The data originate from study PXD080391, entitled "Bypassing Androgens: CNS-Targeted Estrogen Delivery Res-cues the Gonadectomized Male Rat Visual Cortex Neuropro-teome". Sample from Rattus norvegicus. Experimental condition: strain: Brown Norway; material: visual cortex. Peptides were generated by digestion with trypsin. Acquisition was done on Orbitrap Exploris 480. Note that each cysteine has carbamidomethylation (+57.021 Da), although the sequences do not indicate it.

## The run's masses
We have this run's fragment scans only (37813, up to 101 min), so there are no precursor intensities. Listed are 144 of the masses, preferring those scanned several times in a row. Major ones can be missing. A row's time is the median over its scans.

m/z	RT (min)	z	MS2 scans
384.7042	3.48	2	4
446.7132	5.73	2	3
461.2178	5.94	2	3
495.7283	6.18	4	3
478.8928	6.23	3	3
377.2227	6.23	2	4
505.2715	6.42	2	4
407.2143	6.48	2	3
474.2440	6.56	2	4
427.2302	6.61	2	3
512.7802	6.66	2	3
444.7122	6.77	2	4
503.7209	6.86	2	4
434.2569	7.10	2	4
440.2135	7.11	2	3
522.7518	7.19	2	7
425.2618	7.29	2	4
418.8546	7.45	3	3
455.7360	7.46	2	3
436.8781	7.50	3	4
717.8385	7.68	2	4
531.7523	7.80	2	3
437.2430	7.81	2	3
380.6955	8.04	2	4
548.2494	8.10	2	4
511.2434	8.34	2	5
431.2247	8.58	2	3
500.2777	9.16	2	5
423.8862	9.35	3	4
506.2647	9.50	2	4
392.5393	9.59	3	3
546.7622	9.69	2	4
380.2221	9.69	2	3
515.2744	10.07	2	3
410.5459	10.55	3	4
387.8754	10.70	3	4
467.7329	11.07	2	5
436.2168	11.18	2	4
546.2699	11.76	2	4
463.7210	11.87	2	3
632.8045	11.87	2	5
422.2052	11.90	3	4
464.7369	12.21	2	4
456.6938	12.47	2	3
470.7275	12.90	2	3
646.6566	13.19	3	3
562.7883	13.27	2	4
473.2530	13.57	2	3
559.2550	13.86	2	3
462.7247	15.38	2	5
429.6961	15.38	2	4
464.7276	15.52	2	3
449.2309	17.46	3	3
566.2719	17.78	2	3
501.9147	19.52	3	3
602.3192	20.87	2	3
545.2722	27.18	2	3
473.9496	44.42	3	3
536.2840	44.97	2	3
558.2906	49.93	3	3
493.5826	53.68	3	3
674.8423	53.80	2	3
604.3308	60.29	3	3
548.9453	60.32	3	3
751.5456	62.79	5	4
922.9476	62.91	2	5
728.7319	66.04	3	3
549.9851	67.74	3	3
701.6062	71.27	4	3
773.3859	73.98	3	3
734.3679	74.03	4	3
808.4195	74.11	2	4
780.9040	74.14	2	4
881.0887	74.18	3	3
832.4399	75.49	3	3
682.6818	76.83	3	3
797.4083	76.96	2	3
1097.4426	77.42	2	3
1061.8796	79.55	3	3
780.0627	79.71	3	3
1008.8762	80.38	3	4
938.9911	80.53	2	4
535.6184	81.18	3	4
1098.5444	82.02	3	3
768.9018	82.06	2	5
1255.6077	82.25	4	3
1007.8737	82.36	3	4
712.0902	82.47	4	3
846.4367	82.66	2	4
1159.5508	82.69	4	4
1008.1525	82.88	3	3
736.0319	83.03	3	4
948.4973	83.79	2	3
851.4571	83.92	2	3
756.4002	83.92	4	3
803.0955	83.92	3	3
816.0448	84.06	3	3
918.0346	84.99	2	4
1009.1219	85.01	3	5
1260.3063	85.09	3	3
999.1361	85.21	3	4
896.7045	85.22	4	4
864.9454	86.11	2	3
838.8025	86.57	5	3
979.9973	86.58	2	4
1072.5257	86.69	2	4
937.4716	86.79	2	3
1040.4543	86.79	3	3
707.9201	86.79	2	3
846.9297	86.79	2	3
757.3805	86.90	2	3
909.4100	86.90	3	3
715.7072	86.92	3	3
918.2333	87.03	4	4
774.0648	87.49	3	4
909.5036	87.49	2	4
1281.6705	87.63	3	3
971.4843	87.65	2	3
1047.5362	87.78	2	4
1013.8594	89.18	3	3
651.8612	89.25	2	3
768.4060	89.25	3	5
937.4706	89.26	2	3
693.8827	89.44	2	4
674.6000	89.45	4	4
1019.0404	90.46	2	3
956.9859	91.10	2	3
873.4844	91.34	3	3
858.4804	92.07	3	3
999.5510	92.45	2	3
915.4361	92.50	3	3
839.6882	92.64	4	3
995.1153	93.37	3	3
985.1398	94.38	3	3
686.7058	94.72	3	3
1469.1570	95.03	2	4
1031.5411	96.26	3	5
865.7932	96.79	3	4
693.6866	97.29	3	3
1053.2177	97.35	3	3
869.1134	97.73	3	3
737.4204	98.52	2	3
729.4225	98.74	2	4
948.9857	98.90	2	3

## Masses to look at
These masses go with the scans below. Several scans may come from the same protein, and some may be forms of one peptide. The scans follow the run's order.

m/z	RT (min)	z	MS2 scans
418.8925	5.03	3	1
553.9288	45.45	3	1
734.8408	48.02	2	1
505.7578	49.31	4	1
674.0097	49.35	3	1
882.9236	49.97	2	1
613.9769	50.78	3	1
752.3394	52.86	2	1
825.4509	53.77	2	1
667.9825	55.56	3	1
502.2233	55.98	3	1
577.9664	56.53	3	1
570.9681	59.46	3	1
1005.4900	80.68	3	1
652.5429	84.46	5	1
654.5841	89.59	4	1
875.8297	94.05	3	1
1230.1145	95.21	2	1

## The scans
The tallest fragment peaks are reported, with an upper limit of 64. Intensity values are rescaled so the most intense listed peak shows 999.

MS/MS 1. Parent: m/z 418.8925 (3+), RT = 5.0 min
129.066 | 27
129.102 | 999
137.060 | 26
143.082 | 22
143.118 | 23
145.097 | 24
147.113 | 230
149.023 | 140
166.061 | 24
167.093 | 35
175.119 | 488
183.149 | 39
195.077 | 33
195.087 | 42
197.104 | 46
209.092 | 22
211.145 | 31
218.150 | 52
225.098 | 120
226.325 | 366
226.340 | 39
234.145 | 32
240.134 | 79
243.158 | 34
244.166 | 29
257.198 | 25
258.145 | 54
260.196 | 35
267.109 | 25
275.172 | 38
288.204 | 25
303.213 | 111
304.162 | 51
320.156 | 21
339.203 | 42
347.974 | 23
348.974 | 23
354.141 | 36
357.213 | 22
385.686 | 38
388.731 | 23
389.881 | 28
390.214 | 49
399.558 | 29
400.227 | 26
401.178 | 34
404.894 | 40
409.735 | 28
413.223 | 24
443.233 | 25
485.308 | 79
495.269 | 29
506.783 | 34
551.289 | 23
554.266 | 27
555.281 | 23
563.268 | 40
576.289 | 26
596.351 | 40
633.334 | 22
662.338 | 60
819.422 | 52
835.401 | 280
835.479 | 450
Candidate sequences:
1. SHECKKPLQK 0.90
Protein: Elongation factor 1-delta (Eef1d, A0A8I6GJH3)
Assignments: 147.113 [y1], 275.172 [y2], 485.308 [y4], 243.158 [y4²⁺], 389.881 [y9³⁺], 225.098 [b2], 354.141 [b3], 385.686 [b6²⁺], 129.102 [y1-H2O], 258.145 [y2-NH3], 506.783 [y8-H2O²⁺], 197.104 [a2]

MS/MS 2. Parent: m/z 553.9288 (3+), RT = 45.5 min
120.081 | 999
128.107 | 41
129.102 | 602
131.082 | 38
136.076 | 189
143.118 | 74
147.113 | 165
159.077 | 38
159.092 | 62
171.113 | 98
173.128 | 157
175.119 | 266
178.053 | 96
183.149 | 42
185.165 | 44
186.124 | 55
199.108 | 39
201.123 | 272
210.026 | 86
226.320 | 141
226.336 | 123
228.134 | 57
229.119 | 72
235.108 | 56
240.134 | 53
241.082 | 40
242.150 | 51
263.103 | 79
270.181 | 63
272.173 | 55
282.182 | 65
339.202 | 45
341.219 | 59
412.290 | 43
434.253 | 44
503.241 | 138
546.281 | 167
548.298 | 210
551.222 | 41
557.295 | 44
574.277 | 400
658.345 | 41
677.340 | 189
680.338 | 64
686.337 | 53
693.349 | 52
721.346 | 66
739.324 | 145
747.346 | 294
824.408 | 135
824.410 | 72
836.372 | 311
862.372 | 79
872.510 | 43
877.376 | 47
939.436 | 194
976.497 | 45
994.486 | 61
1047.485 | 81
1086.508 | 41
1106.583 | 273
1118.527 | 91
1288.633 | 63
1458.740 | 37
Candidate sequences:
1. RMAGSAFDFENMKR 0.99
Protein: Rab GDP dissociation inhibitor alpha (Gdi1, P50398)
Assignments: 175.119 [y1], 434.253 [y3], 548.298 [y4], 677.340 [y5], 824.408 [y6], 939.436 [y7], 1086.508 [y8], 503.241 [b5], 574.277 [b6], 721.346 [b7], 836.372 [b8], 546.281 [a6], 693.349 [a7], 120.081 [immonium F]

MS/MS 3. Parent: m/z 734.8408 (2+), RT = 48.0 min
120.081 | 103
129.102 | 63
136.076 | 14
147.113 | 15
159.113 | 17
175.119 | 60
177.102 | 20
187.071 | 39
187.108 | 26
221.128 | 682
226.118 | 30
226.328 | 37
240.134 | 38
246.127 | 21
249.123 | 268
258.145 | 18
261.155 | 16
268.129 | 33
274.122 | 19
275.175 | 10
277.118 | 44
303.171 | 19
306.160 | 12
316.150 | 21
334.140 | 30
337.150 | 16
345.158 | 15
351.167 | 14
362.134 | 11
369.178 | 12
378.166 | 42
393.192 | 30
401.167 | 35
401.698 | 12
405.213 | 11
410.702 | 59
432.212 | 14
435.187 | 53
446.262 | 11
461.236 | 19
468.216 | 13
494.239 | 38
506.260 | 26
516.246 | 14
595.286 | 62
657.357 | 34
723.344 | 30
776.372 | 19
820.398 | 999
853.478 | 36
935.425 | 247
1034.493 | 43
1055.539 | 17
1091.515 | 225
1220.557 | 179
Candidate sequences:
1. TFEGVDPQTTSMR 0.99
Protein: Rab GDP dissociation inhibitor alpha (Gdi1, P50398)
Assignments: 175.119 [y1], 306.160 [y2], 393.192 [y3], 494.239 [y4], 595.286 [y5], 723.344 [y6], 820.398 [y7], 410.702 [y7²⁺], 935.425 [y8], 468.216 [y8²⁺], 1034.493 [y9], 1091.515 [y10], 1220.557 [y11], 249.123 [b2], 378.166 [b3], 435.187 [b4], 401.698 [y7-H2O²⁺], 516.246 [b5-H2O], 221.128 [a2], 187.071 [int EG], 226.118 [int PQ], 277.118 [int FE], 334.140 [int FEG], 369.178 [int GVDP], 401.167 [int EGVD], 120.081 [immonium F]

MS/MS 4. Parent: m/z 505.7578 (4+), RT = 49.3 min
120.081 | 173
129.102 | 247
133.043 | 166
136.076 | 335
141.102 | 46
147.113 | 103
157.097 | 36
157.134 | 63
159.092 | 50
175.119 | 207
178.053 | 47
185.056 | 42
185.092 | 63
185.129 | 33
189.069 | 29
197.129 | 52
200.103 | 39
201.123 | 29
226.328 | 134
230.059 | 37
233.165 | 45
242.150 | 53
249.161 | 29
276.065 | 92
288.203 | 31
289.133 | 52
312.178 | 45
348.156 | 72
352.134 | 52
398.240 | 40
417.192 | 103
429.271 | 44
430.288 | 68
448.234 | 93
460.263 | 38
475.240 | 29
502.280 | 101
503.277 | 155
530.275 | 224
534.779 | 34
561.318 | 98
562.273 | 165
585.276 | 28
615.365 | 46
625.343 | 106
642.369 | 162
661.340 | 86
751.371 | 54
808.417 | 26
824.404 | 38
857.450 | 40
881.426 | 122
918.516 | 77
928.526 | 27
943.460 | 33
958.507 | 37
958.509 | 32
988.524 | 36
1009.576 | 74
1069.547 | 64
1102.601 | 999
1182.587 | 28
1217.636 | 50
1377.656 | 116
Candidate sequences:
1. CKQLICDPSYIPDRVR 0.99
Protein: Rab GDP dissociation inhibitor alpha (Gdi1, P50398)
Assignments: 175.119 [y1], 430.288 [y3], 642.369 [y5], 918.516 [y7], 503.277 [y8²⁺], 1102.601 [y9], 1217.636 [y10], 1377.656 [y11], 289.133 [b2], 417.192 [b3], 530.275 [b4], 988.524 [y8-NH3], 625.343 [b5-H2O], 133.043 [a1], 502.280 [a4], 157.097 [int PS-CO], 185.092 [int PS], 242.150 [int QL], 276.065 [int CD], 348.156 [int PSY], 136.076 [immonium Y]
Looks chimeric with: MGYVSGWGR (2+, m/z 506.74): 189.069 [b2], 352.134 [b3], 475.240 [y4], 562.273 [y5], 661.340 [y6], 824.404 [y7], 881.426 [y8]

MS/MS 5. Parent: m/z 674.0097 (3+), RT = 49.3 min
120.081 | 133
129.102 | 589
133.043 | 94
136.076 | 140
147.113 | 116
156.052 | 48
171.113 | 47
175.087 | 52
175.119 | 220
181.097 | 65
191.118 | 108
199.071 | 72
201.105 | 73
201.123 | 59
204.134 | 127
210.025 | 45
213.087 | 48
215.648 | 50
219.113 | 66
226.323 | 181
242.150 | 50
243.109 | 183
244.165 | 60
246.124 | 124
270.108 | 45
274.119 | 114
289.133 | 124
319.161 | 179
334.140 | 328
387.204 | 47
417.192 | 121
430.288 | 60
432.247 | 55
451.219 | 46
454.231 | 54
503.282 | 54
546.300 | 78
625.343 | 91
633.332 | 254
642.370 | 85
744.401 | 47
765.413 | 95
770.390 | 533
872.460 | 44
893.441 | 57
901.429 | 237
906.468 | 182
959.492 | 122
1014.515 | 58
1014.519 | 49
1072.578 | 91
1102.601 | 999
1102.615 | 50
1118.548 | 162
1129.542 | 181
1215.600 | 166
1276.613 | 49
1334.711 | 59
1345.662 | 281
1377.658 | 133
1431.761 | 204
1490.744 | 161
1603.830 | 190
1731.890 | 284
Same neutral mass as scan 4, at another charge and at about the same time. Recurring here: scan 4's b2, b3, y1, y3, y5, y8²⁺, y9 and y11.
Candidate sequences:
1. CKQLICDPSYIPDRVR 0.99
Protein: Rab GDP dissociation inhibitor alpha (Gdi1, P50398)
Assignments: 175.119 [y1], 430.288 [y3], 215.648 [y3²⁺], 642.370 [y5], 503.282 [y8²⁺], 1102.601 [y9], 1377.658 [y11], 1490.744 [y12], 1603.830 [y13], 1731.890 [y14], 289.133 [b2], 417.192 [b3], 625.343 [b5-H2O], 133.043 [a1], 387.204 [int LIC], 136.076 [immonium Y]
Looks chimeric with: AFDLMHSGNSIR (2+, m/z 674.33): 219.113 [b2], 334.140 [b3], 546.300 [y5], 633.332 [y6], 770.390 [y7], 901.429 [y8], 1014.515 [y9], 1129.542 [y10], 1276.613 [y11]

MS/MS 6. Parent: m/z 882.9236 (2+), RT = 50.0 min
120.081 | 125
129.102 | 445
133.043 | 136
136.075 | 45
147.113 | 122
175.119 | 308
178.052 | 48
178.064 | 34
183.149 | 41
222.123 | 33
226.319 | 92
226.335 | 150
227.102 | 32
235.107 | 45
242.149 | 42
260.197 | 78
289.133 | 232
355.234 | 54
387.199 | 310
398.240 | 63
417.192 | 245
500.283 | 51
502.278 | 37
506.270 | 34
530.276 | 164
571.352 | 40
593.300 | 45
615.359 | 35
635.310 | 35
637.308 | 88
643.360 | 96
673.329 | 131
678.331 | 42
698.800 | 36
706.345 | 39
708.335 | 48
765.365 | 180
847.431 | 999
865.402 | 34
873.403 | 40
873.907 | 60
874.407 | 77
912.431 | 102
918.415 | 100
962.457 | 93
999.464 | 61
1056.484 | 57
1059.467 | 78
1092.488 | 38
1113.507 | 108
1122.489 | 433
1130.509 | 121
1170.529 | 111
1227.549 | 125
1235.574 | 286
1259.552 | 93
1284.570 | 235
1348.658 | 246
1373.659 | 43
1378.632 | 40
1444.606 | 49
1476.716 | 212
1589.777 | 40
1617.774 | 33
Relative to scan 4, this peptide measures about 255.17 Da lighter. Shared peaks include scan 4's b2, b3, b4 and y1. Shifted by that mass: that scan's y5 to 387.199 (y3 here), y9 to 847.431 (y7 here), y10 to 962.457 (y8 here), y11 to 1122.489 (y9 here).
Candidate sequences:
1. CKQLICDPSYIPDR 0.99
Protein: Rab GDP dissociation inhibitor alpha (Gdi1, P50398)
Assignments: 175.119 [y1], 387.199 [y3], 500.283 [y4], 847.431 [y7], 962.457 [y8], 1122.489 [y9], 1235.574 [y10], 1348.658 [y11], 1476.716 [y12], 289.133 [b2], 417.192 [b3], 530.276 [b4], 643.360 [b5], 918.415 [b7], 133.043 [a1], 502.278 [a4], 874.407 [p-NH3²⁺], 242.149 [int QL], 355.234 [int QLI], 136.075 [immonium Y]

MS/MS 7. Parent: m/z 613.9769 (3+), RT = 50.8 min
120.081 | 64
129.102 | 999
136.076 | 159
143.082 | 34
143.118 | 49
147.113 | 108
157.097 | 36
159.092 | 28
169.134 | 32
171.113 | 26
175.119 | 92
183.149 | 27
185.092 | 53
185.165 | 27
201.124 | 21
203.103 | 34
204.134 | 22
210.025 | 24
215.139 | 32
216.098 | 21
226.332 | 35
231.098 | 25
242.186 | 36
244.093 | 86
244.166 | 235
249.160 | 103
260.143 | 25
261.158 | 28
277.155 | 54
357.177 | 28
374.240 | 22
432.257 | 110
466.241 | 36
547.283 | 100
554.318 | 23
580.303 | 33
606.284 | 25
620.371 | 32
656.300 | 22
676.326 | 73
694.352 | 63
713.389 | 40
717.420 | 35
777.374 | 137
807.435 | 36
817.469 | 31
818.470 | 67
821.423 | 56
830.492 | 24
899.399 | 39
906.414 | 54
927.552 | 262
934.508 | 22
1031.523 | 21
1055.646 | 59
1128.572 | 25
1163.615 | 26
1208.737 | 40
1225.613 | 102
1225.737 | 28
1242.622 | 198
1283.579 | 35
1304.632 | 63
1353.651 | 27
Candidate sequences:
1. LYMKPTSLETEDGSIR 0.99
Protein: Elongator complex protein 2 (Elp2, Q496Z0)
Assignments: 175.119 [y1], 432.257 [y4], 547.283 [y5], 676.326 [y6], 777.374 [y7], 906.414 [y8], 1304.632 [y12], 277.155 [b2], 821.423 [b7], 934.508 [b8], 249.160 [a2], 136.076 [immonium Y]
Looks chimeric with: GIKPITLELGGK (2+, m/z 613.38): 147.113 [y1], 171.113 [b2], 204.134 [y2], 261.158 [y3], 374.240 [y4], 830.492 [y8], 927.552 [y9], 1055.646 [y10]

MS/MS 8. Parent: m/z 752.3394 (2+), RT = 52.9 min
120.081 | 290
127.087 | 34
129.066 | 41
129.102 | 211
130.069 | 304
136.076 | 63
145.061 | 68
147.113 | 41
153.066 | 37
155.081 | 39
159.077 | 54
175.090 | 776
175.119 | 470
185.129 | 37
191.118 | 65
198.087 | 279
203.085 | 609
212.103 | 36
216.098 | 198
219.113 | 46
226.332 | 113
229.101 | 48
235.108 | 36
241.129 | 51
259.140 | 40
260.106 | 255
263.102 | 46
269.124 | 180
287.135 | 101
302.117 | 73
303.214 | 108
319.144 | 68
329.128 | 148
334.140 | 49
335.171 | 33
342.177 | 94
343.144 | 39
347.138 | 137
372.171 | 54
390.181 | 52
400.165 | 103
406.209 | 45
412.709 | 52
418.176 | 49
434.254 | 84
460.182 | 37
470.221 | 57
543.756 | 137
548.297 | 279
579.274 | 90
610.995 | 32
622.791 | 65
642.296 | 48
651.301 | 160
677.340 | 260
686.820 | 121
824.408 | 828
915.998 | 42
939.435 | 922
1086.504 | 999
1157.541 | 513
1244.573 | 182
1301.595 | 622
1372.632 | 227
Relative to scan 2, this peptide measures about 156.10 Da lighter. Shared peaks include scan 2's y1, y3, y4, y5, y6, y7 and y8. Shifted by that mass: that scan's b5 to 347.138 (b4 here), b6 to 418.176 (b5 here).
Candidate sequences:
1. MAGSAFDFENMKR 0.99
Protein: Rab GDP dissociation inhibitor alpha (Gdi1, P50398)
Assignments: 175.119 [y1], 303.214 [y2], 434.254 [y3], 548.297 [y4], 677.340 [y5], 824.408 [y6], 412.709 [y6²⁺], 939.435 [y7], 470.221 [y7²⁺], 1086.504 [y8], 543.756 [y8²⁺], 1157.541 [y9], 579.274 [y9²⁺], 1244.573 [y10], 622.791 [y10²⁺], 1301.595 [y11], 651.301 [y11²⁺], 1372.632 [y12], 686.820 [y12²⁺], 203.085 [b2], 260.106 [b3], 347.138 [b4], 418.176 [b5], 642.296 [y11-H2O²⁺], 329.128 [b4-H2O], 400.165 [b5-H2O], 175.090 [a2], 319.144 [a4], 390.181 [a5], 129.066 [int AG], 145.061 [int GS], 159.077 [int SA], 191.118 [int AF-CO], 198.087 [int AGS-H2O], 216.098 [int AGS], 219.113 [int AF], 235.108 [int FD-CO], 263.102 [int FD], 287.135 [int AGSA], 334.140 [int AFD], 120.081 [immonium F]

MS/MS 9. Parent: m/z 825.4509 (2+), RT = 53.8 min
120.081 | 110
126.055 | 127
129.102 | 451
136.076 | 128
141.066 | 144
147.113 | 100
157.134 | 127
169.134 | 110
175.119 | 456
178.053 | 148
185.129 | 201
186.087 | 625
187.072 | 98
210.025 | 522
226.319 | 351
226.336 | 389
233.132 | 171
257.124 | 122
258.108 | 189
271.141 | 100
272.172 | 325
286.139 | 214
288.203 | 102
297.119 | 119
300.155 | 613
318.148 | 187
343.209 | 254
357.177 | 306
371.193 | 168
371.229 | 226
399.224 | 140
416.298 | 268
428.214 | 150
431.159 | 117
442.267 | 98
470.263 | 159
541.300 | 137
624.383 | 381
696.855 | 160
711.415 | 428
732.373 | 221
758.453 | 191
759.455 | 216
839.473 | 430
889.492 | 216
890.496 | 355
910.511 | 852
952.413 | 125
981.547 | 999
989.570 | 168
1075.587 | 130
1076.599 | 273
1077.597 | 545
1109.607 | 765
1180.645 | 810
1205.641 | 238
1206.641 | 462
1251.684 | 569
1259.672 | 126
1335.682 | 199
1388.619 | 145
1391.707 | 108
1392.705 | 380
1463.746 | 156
Candidate sequences:
1. LADVAAQAAQSPALAPR 0.99
Protein: Elongation factor 1-delta (Eef1d, A0A8I6GJH3)
Assignments: 175.119 [y1], 272.172 [y2], 343.209 [y3], 624.383 [y6], 711.415 [y7], 839.473 [y8], 910.511 [y9], 981.547 [y10], 1109.607 [y11], 1180.645 [y12], 1251.684 [y13], 185.129 [b2], 300.155 [b3], 399.224 [b4], 470.263 [b5], 541.300 [b6], 157.134 [a2], 371.229 [a4], 442.267 [a5], 187.072 [int AD], 271.141 [int AAQ], 286.139 [int ADV], 357.177 [int ADVA]

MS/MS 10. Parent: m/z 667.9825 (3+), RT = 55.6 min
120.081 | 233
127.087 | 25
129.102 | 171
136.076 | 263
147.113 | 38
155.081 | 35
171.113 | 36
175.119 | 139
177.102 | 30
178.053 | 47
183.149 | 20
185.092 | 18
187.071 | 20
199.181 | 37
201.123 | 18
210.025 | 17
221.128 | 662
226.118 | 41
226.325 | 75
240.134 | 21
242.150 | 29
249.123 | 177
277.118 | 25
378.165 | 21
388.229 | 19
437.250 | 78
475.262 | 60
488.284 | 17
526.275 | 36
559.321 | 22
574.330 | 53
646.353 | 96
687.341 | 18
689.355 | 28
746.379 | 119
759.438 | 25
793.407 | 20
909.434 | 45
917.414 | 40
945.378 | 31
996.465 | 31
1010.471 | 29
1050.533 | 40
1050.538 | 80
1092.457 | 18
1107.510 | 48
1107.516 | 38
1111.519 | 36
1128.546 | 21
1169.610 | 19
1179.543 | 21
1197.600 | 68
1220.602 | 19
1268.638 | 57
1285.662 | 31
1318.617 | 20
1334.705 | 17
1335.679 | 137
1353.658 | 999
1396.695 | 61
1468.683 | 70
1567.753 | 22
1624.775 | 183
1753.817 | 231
Against scan 3, the neutral mass is about 533.26 Da heavier. Shared peaks include that scan's b2, b3 and y1. Moved by the same mass: that scan's y5 to 1128.546 (y9 here), y7 to 1353.658 (y11 here), y8 to 1468.683 (y12 here), y9 to 1567.753 (y13 here), y10 to 1624.775 (y14 here).
Candidate sequences:
1. TFEGVDPQTTSMRDVYR 0.99
Protein: Rab GDP dissociation inhibitor alpha (Gdi1, P50398)
Assignments: 175.119 [y1], 437.250 [y3], 1128.546 [y9], 1353.658 [y11], 1468.683 [y12], 1567.753 [y13], 1624.775 [y14], 1753.817 [y15], 249.123 [b2], 378.165 [b3], 1010.471 [y8-NH3], 1111.519 [y9-NH3], 221.128 [a2], 187.071 [int EG], 226.118 [int PQ], 277.118 [int FE], 120.081 [immonium F], 136.076 [immonium Y]

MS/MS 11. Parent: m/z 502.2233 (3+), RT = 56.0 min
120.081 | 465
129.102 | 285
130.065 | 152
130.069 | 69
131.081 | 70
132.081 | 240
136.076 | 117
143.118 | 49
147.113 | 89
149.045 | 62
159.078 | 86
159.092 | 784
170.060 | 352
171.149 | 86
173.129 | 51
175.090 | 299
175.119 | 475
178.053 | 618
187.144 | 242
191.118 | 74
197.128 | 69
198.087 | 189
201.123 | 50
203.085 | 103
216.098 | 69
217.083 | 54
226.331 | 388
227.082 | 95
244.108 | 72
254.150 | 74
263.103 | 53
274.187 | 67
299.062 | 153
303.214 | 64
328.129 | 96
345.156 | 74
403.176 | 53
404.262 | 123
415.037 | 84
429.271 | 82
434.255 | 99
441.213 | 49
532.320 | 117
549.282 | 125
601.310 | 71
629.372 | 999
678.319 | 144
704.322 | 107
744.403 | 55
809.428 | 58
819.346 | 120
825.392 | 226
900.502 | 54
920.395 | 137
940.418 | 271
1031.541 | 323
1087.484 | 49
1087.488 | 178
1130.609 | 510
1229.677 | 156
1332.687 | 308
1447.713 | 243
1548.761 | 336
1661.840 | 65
Against scan 8, this peptide measures about 0.98 Da heavier. Shared peaks include scan 8's b2, y1, y2 and y3. Shifted by that mass: that scan's y4 to 549.282, y5 to 678.319, y6 to 825.392, y7 to 940.418, y8 to 1087.488.
Candidate sequences:
1. MAGSAFDFEN(deam)MKR 0.99
Protein: Rab GDP dissociation inhibitor alpha (Gdi1, P50398)
Assignments: 175.119 [y1], 303.214 [y2], 434.255 [y3], 549.282 [y4], 678.319 [y5], 825.392 [y6], 940.418 [y7], 1087.488 [y8], 203.085 [b2], 175.090 [a2], 198.087 [int AGS-H2O], 216.098 [int AGS], 120.081 [immonium F]

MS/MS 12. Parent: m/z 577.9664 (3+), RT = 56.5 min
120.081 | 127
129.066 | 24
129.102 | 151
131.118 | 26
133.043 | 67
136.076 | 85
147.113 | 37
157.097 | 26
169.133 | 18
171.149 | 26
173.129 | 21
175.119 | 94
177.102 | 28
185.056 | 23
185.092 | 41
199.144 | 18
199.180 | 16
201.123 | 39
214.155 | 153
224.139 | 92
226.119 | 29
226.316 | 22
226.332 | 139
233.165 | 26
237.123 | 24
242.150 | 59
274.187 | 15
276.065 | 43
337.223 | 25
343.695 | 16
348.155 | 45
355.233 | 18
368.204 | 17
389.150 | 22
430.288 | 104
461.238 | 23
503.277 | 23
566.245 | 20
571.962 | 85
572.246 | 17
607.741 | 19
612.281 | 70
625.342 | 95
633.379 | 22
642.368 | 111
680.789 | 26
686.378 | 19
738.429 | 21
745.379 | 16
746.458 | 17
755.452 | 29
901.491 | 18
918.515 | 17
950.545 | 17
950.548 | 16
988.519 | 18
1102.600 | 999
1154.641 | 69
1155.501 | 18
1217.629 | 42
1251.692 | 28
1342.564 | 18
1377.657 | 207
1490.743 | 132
Compared with scan 4, the neutral mass is about 288.12 Da lighter. Shared peaks include that scan's y1, y3, y5, y7, y8²⁺, y9, y10 and y11. Moved by the same mass: scan 4's b4 to 242.150 (b2 here).
Candidate sequences:
1. QLICDPSYIPDRVR 0.99
Protein: Rab GDP dissociation inhibitor alpha (Gdi1, P50398)
Assignments: 175.119 [y1], 274.187 [y2], 430.288 [y3], 642.368 [y5], 755.452 [y6], 918.515 [y7], 503.277 [y8²⁺], 1102.600 [y9], 1217.629 [y10], 1377.657 [y11], 1490.743 [y12], 242.150 [b2], 355.233 [b3], 625.342 [y5-NH3], 738.429 [y6-NH3], 901.491 [y7-NH3], 988.519 [y8-NH3], 224.139 [b2-H2O], 337.223 [b3-H2O], 612.281 [b5-H2O], 214.155 [a2], 571.962 [p-H2O³⁺], 157.097 [int PS-CO], 185.092 [int PS], 276.065 [int CD], 348.155 [int PSY], 389.150 [int ICD], 461.238 [int PSYI], 133.043 [immonium C(cam)], 136.076 [immonium Y]

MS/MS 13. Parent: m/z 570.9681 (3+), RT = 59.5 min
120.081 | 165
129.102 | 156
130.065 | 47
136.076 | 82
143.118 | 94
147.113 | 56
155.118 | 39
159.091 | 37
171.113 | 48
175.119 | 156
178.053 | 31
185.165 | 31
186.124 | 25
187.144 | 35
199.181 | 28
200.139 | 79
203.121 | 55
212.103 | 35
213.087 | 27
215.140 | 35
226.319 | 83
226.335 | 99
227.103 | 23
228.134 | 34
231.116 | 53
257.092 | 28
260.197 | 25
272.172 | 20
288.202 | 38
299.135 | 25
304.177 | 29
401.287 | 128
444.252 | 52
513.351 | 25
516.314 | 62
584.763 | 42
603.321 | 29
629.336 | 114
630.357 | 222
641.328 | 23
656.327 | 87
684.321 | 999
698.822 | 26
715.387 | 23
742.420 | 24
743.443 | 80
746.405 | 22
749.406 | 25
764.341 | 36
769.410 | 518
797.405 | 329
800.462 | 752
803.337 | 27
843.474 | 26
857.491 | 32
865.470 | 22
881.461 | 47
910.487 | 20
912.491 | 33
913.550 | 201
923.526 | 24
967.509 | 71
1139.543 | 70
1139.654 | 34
Candidate sequences:
1. VMLPNSPETLGQATPR 0.90
Protein: Elongation factor 1-delta (Eef1d, A0A8I6GJH3)
Assignments: 175.119 [y1], 272.172 [y2], 444.252 [y4], 629.336 [y6], 742.420 [y7], 843.474 [y8], 231.116 [b2], 797.405 [y15-H2O²⁺], 203.121 [a2]

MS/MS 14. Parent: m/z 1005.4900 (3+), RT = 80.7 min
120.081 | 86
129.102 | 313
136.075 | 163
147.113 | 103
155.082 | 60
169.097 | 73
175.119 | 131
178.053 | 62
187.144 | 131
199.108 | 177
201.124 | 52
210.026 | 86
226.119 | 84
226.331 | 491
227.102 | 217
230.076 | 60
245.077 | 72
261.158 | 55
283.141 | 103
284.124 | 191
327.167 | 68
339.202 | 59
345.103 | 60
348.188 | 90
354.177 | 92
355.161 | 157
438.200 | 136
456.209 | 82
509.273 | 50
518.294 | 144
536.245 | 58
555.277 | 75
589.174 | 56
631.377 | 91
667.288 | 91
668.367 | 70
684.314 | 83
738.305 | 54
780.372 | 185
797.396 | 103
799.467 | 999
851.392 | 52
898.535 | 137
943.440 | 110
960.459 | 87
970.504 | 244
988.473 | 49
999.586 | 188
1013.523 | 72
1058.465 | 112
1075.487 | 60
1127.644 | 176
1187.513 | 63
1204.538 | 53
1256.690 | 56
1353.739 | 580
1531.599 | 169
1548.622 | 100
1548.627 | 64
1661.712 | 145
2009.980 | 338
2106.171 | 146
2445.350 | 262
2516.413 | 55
Candidate sequences:
1. QSLSHMLYDEDNDLPEGATVPALGLSNK 0.99
Protein: Elongator complex protein 2 (Elp2, Q496Z0)
Assignments: 147.113 [y1], 261.158 [y2], 348.188 [y3], 518.294 [y5], 631.377 [y6], 799.467 [y8], 898.535 [y9], 999.586 [y10], 1127.644 [y12], 1256.690 [y13], 1353.739 [y14], 684.314 [b6], 797.396 [b7], 960.459 [b8], 1075.487 [b9], 1204.538 [b10], 1548.627 [b13], 1661.712 [b14], 129.102 [y1-H2O], 668.367 [y14-H2O²⁺], 536.245 [b5-NH3], 667.288 [b6-NH3], 780.372 [b7-NH3], 943.440 [b8-NH3], 1058.465 [b9-NH3], 1187.513 [b10-NH3], 1531.599 [b13-NH3], 169.097 [int PA], 199.108 [int PE-CO], 201.124 [int SL], 227.102 [int PE], 230.076 [int DN], 245.077 [int DE], 284.124 [int PEG], 339.202 [int PALG], 345.103 [int DND], 355.161 [int PEGA], 456.209 [int PEGAT], 555.277 [int PEGATV], 136.075 [immonium Y]

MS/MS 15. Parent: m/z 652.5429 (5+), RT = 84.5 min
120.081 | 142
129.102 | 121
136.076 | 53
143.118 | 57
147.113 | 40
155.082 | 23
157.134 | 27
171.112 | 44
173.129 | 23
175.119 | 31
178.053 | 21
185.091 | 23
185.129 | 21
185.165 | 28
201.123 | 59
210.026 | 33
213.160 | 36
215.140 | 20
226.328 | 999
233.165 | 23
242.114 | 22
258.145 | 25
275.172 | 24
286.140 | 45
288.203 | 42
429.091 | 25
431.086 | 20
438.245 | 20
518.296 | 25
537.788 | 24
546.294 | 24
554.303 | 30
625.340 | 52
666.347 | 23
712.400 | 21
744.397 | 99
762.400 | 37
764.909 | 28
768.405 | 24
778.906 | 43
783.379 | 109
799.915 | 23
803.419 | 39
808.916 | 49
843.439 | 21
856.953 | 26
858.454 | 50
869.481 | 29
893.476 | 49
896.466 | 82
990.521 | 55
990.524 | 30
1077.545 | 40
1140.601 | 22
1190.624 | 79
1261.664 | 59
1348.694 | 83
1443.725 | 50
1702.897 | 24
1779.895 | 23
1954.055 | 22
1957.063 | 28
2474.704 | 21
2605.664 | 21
Candidate sequences:
1. VADALTLAAHHLDDLPGSLSALSDLHAHELR 0.99
Protein: Globin d1 (Hbq1b, A0A1K0GGD5)
Assignments: 175.119 [y1], 288.203 [y2], 554.303 [y4], 625.340 [y5], 762.400 [y6], 438.245 [y7²⁺], 1077.545 [y9], 1190.624 [y10], 1261.664 [y11], 1348.694 [y12], 803.419 [y15²⁺], 1702.897 [y16], 171.112 [b2], 286.140 [b3], 1443.725 [b14], 778.906 [b15²⁺], 858.454 [y7-NH3], 843.439 [y16-NH3²⁺], 1779.895 [b18-H2O], 143.118 [a2], 258.145 [a3], 242.114 [int PGS]

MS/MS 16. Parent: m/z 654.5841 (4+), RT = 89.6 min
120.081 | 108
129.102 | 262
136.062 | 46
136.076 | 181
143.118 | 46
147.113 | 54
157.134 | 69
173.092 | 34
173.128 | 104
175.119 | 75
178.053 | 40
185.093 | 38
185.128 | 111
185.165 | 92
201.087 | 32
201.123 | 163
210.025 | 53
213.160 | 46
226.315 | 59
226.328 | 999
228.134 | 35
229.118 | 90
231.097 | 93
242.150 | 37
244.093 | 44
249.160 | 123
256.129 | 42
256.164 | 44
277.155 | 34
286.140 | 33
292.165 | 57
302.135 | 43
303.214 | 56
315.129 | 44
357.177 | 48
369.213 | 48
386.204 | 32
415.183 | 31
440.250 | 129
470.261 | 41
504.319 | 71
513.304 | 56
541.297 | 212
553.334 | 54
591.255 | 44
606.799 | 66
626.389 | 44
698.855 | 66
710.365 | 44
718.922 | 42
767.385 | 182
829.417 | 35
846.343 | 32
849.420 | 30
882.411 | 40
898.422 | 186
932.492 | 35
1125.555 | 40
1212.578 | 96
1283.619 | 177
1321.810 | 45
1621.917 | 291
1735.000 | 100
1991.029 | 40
Candidate sequences:
1. IYKVPSTETEALASNLMGMFEKR 0.99
Protein: Rab GDP dissociation inhibitor alpha (Gdi1, P50398)
Assignments: 175.119 [y1], 303.214 [y2], 710.365 [y5], 767.385 [y6], 898.422 [y7], 1125.555 [y9], 1212.578 [y10], 606.799 [y10²⁺], 1283.619 [y11], 698.855 [y12²⁺], 849.420 [y15²⁺], 277.155 [b2], 504.319 [b4], 249.160 [a2], 256.164 [int ALA], 286.140 [int PST], 302.135 [int TEA], 386.204 [int LASN], 415.183 [int PSTE], 120.081 [immonium F], 136.076 [immonium Y]

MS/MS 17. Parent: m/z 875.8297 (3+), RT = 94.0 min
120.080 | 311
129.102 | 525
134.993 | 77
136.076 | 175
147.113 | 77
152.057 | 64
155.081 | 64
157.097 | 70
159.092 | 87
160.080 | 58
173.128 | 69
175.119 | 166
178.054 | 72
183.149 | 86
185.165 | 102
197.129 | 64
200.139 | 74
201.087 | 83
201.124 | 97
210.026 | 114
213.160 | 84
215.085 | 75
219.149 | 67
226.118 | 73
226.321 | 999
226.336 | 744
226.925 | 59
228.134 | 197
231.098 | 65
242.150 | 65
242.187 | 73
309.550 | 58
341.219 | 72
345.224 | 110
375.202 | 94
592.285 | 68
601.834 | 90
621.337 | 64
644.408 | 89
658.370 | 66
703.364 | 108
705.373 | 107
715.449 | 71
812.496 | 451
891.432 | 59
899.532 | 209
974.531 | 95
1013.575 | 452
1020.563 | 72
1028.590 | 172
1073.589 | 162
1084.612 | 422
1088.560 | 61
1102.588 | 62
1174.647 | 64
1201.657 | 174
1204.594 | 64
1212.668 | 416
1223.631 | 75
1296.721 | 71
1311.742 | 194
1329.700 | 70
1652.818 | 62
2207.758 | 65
Candidate sequences:
1. LKSVDNGIFVQLVQANSPASLVGLR 0.99
Protein: Syntenin-1 (Sdcbp, Q9JI92)
Assignments: 175.119 [y1], 345.224 [y3], 644.408 [y6], 715.449 [y7], 812.496 [y8], 899.532 [y9], 1013.575 [y10], 1084.612 [y11], 1212.668 [y12], 1311.742 [y13], 242.187 [b2], 974.531 [b9], 1073.589 [b10], 1201.657 [b11], 1296.721 [b12-H2O], 341.219 [int VQL], 375.202 [int FVQ], 120.080 [immonium F]

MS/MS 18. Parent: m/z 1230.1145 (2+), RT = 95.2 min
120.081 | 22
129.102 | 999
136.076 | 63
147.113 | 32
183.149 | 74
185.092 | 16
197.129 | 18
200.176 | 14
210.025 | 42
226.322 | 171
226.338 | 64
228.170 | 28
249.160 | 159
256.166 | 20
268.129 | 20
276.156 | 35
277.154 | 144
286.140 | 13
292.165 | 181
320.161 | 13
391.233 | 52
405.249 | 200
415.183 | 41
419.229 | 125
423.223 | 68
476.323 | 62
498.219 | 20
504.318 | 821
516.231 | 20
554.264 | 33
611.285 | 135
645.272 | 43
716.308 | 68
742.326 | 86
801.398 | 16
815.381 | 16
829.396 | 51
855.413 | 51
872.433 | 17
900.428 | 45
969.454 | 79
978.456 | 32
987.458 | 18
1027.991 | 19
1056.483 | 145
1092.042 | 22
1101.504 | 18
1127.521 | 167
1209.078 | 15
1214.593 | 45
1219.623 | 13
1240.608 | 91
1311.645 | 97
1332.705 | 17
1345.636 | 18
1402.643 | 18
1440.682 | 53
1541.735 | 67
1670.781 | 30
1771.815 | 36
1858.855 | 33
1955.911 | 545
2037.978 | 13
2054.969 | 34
Against scan 16, the neutral mass is about 156.09 Da lighter. Shared peaks include that scan's b2 and b4. Moved by the same mass: that scan's y5 to 554.264 (y4 here), y6 to 611.285 (y5 here), y7 to 742.326 (y6 here), y9 to 969.454 (y8 here), y10 to 1056.483 (y9 here).
Candidate sequences:
1. IYKVPSTETEALASNLMGMFEK 0.99
Protein: Rab GDP dissociation inhibitor alpha (Gdi1, P50398)
Assignments: 147.113 [y1], 276.156 [y2], 423.223 [y3], 554.264 [y4], 611.285 [y5], 742.326 [y6], 855.413 [y7], 969.454 [y8], 1056.483 [y9], 1127.521 [y10], 1240.608 [y11], 1311.645 [y12], 1440.682 [y13], 1541.735 [y14], 1670.781 [y15], 1771.815 [y16], 1858.855 [y17], 1955.911 [y18], 978.456 [y18²⁺], 2054.969 [y19], 1027.991 [y19²⁺], 1092.042 [y20²⁺], 277.154 [b2], 405.249 [b3], 504.318 [b4], 1219.623 [b11], 1332.705 [b12], 129.102 [y1-H2O], 249.160 [a2], 476.323 [a4], 185.092 [int PS], 197.129 [int VP], 200.176 [int KV-CO], 228.170 [int KV], 256.166 [int ALA], 268.129 [int PST-H2O], 286.140 [int PST], 292.165 [int YK], 391.233 [int YKV], 415.183 [int PSTE], 516.231 [int PSTET], 645.272 [int PSTETE], 120.081 [immonium F], 136.076 [immonium Y]

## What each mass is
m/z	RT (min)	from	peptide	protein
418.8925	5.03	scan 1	SHECKKPLQK	Eef1d
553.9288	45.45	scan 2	RMAGSAFDFENMKR	Gdi1
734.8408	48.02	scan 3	TFEGVDPQTTSMR	Gdi1
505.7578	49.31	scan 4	CKQLICDPSYIPDRVR	Gdi1
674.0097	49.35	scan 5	CKQLICDPSYIPDRVR	Gdi1
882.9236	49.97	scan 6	CKQLICDPSYIPDR	Gdi1
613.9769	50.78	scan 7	LYMKPTSLETEDGSIR	Elp2
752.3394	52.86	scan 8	MAGSAFDFENMKR	Gdi1
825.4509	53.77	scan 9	LADVAAQAAQSPALAPR	Eef1d
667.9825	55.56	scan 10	TFEGVDPQTTSMRDVYR	Gdi1
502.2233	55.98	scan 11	MAGSAFDFEN(deam)MKR	Gdi1
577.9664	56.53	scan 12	QLICDPSYIPDRVR	Gdi1
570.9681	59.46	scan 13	VMLPNSPETLGQATPR	Eef1d
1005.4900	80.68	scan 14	QSLSHMLYDEDNDLPEGATVPALGLSNK	Elp2
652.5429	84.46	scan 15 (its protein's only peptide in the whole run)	VADALTLAAHHLDDLPGSLSALSDLHAHELR	Hbq1b (rests on one peptide)
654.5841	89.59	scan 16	IYKVPSTETEALASNLMGMFEKR	Gdi1
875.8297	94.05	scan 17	LKSVDNGIFVQLVQANSPASLVGLR	Sdcbp
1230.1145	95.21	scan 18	IYKVPSTETEALASNLMGMFEK	Gdi1

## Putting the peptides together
- Scans 1, 9 and 13: 3 peptides of Elongation factor 1-delta (Eef1d, A0A8I6GJH3). These scans cover residues 84-93, 136-152 and 441-456 of its 675 residues.
- Scans 2, 3, 4, 5, 6, 8, 10, 11, 12, 16 and 18: 9 peptides of Rab GDP dissociation inhibitor alpha (Gdi1, P50398). These scans cover residues 116-138, 157-173, 277-292 and 423-436 of its 447 residues.
- Scans 7 and 14: 2 peptides of Elongator complex protein 2 (Elp2, Q496Z0). These scans cover residues 238-253 and 479-506 of its 821 residues.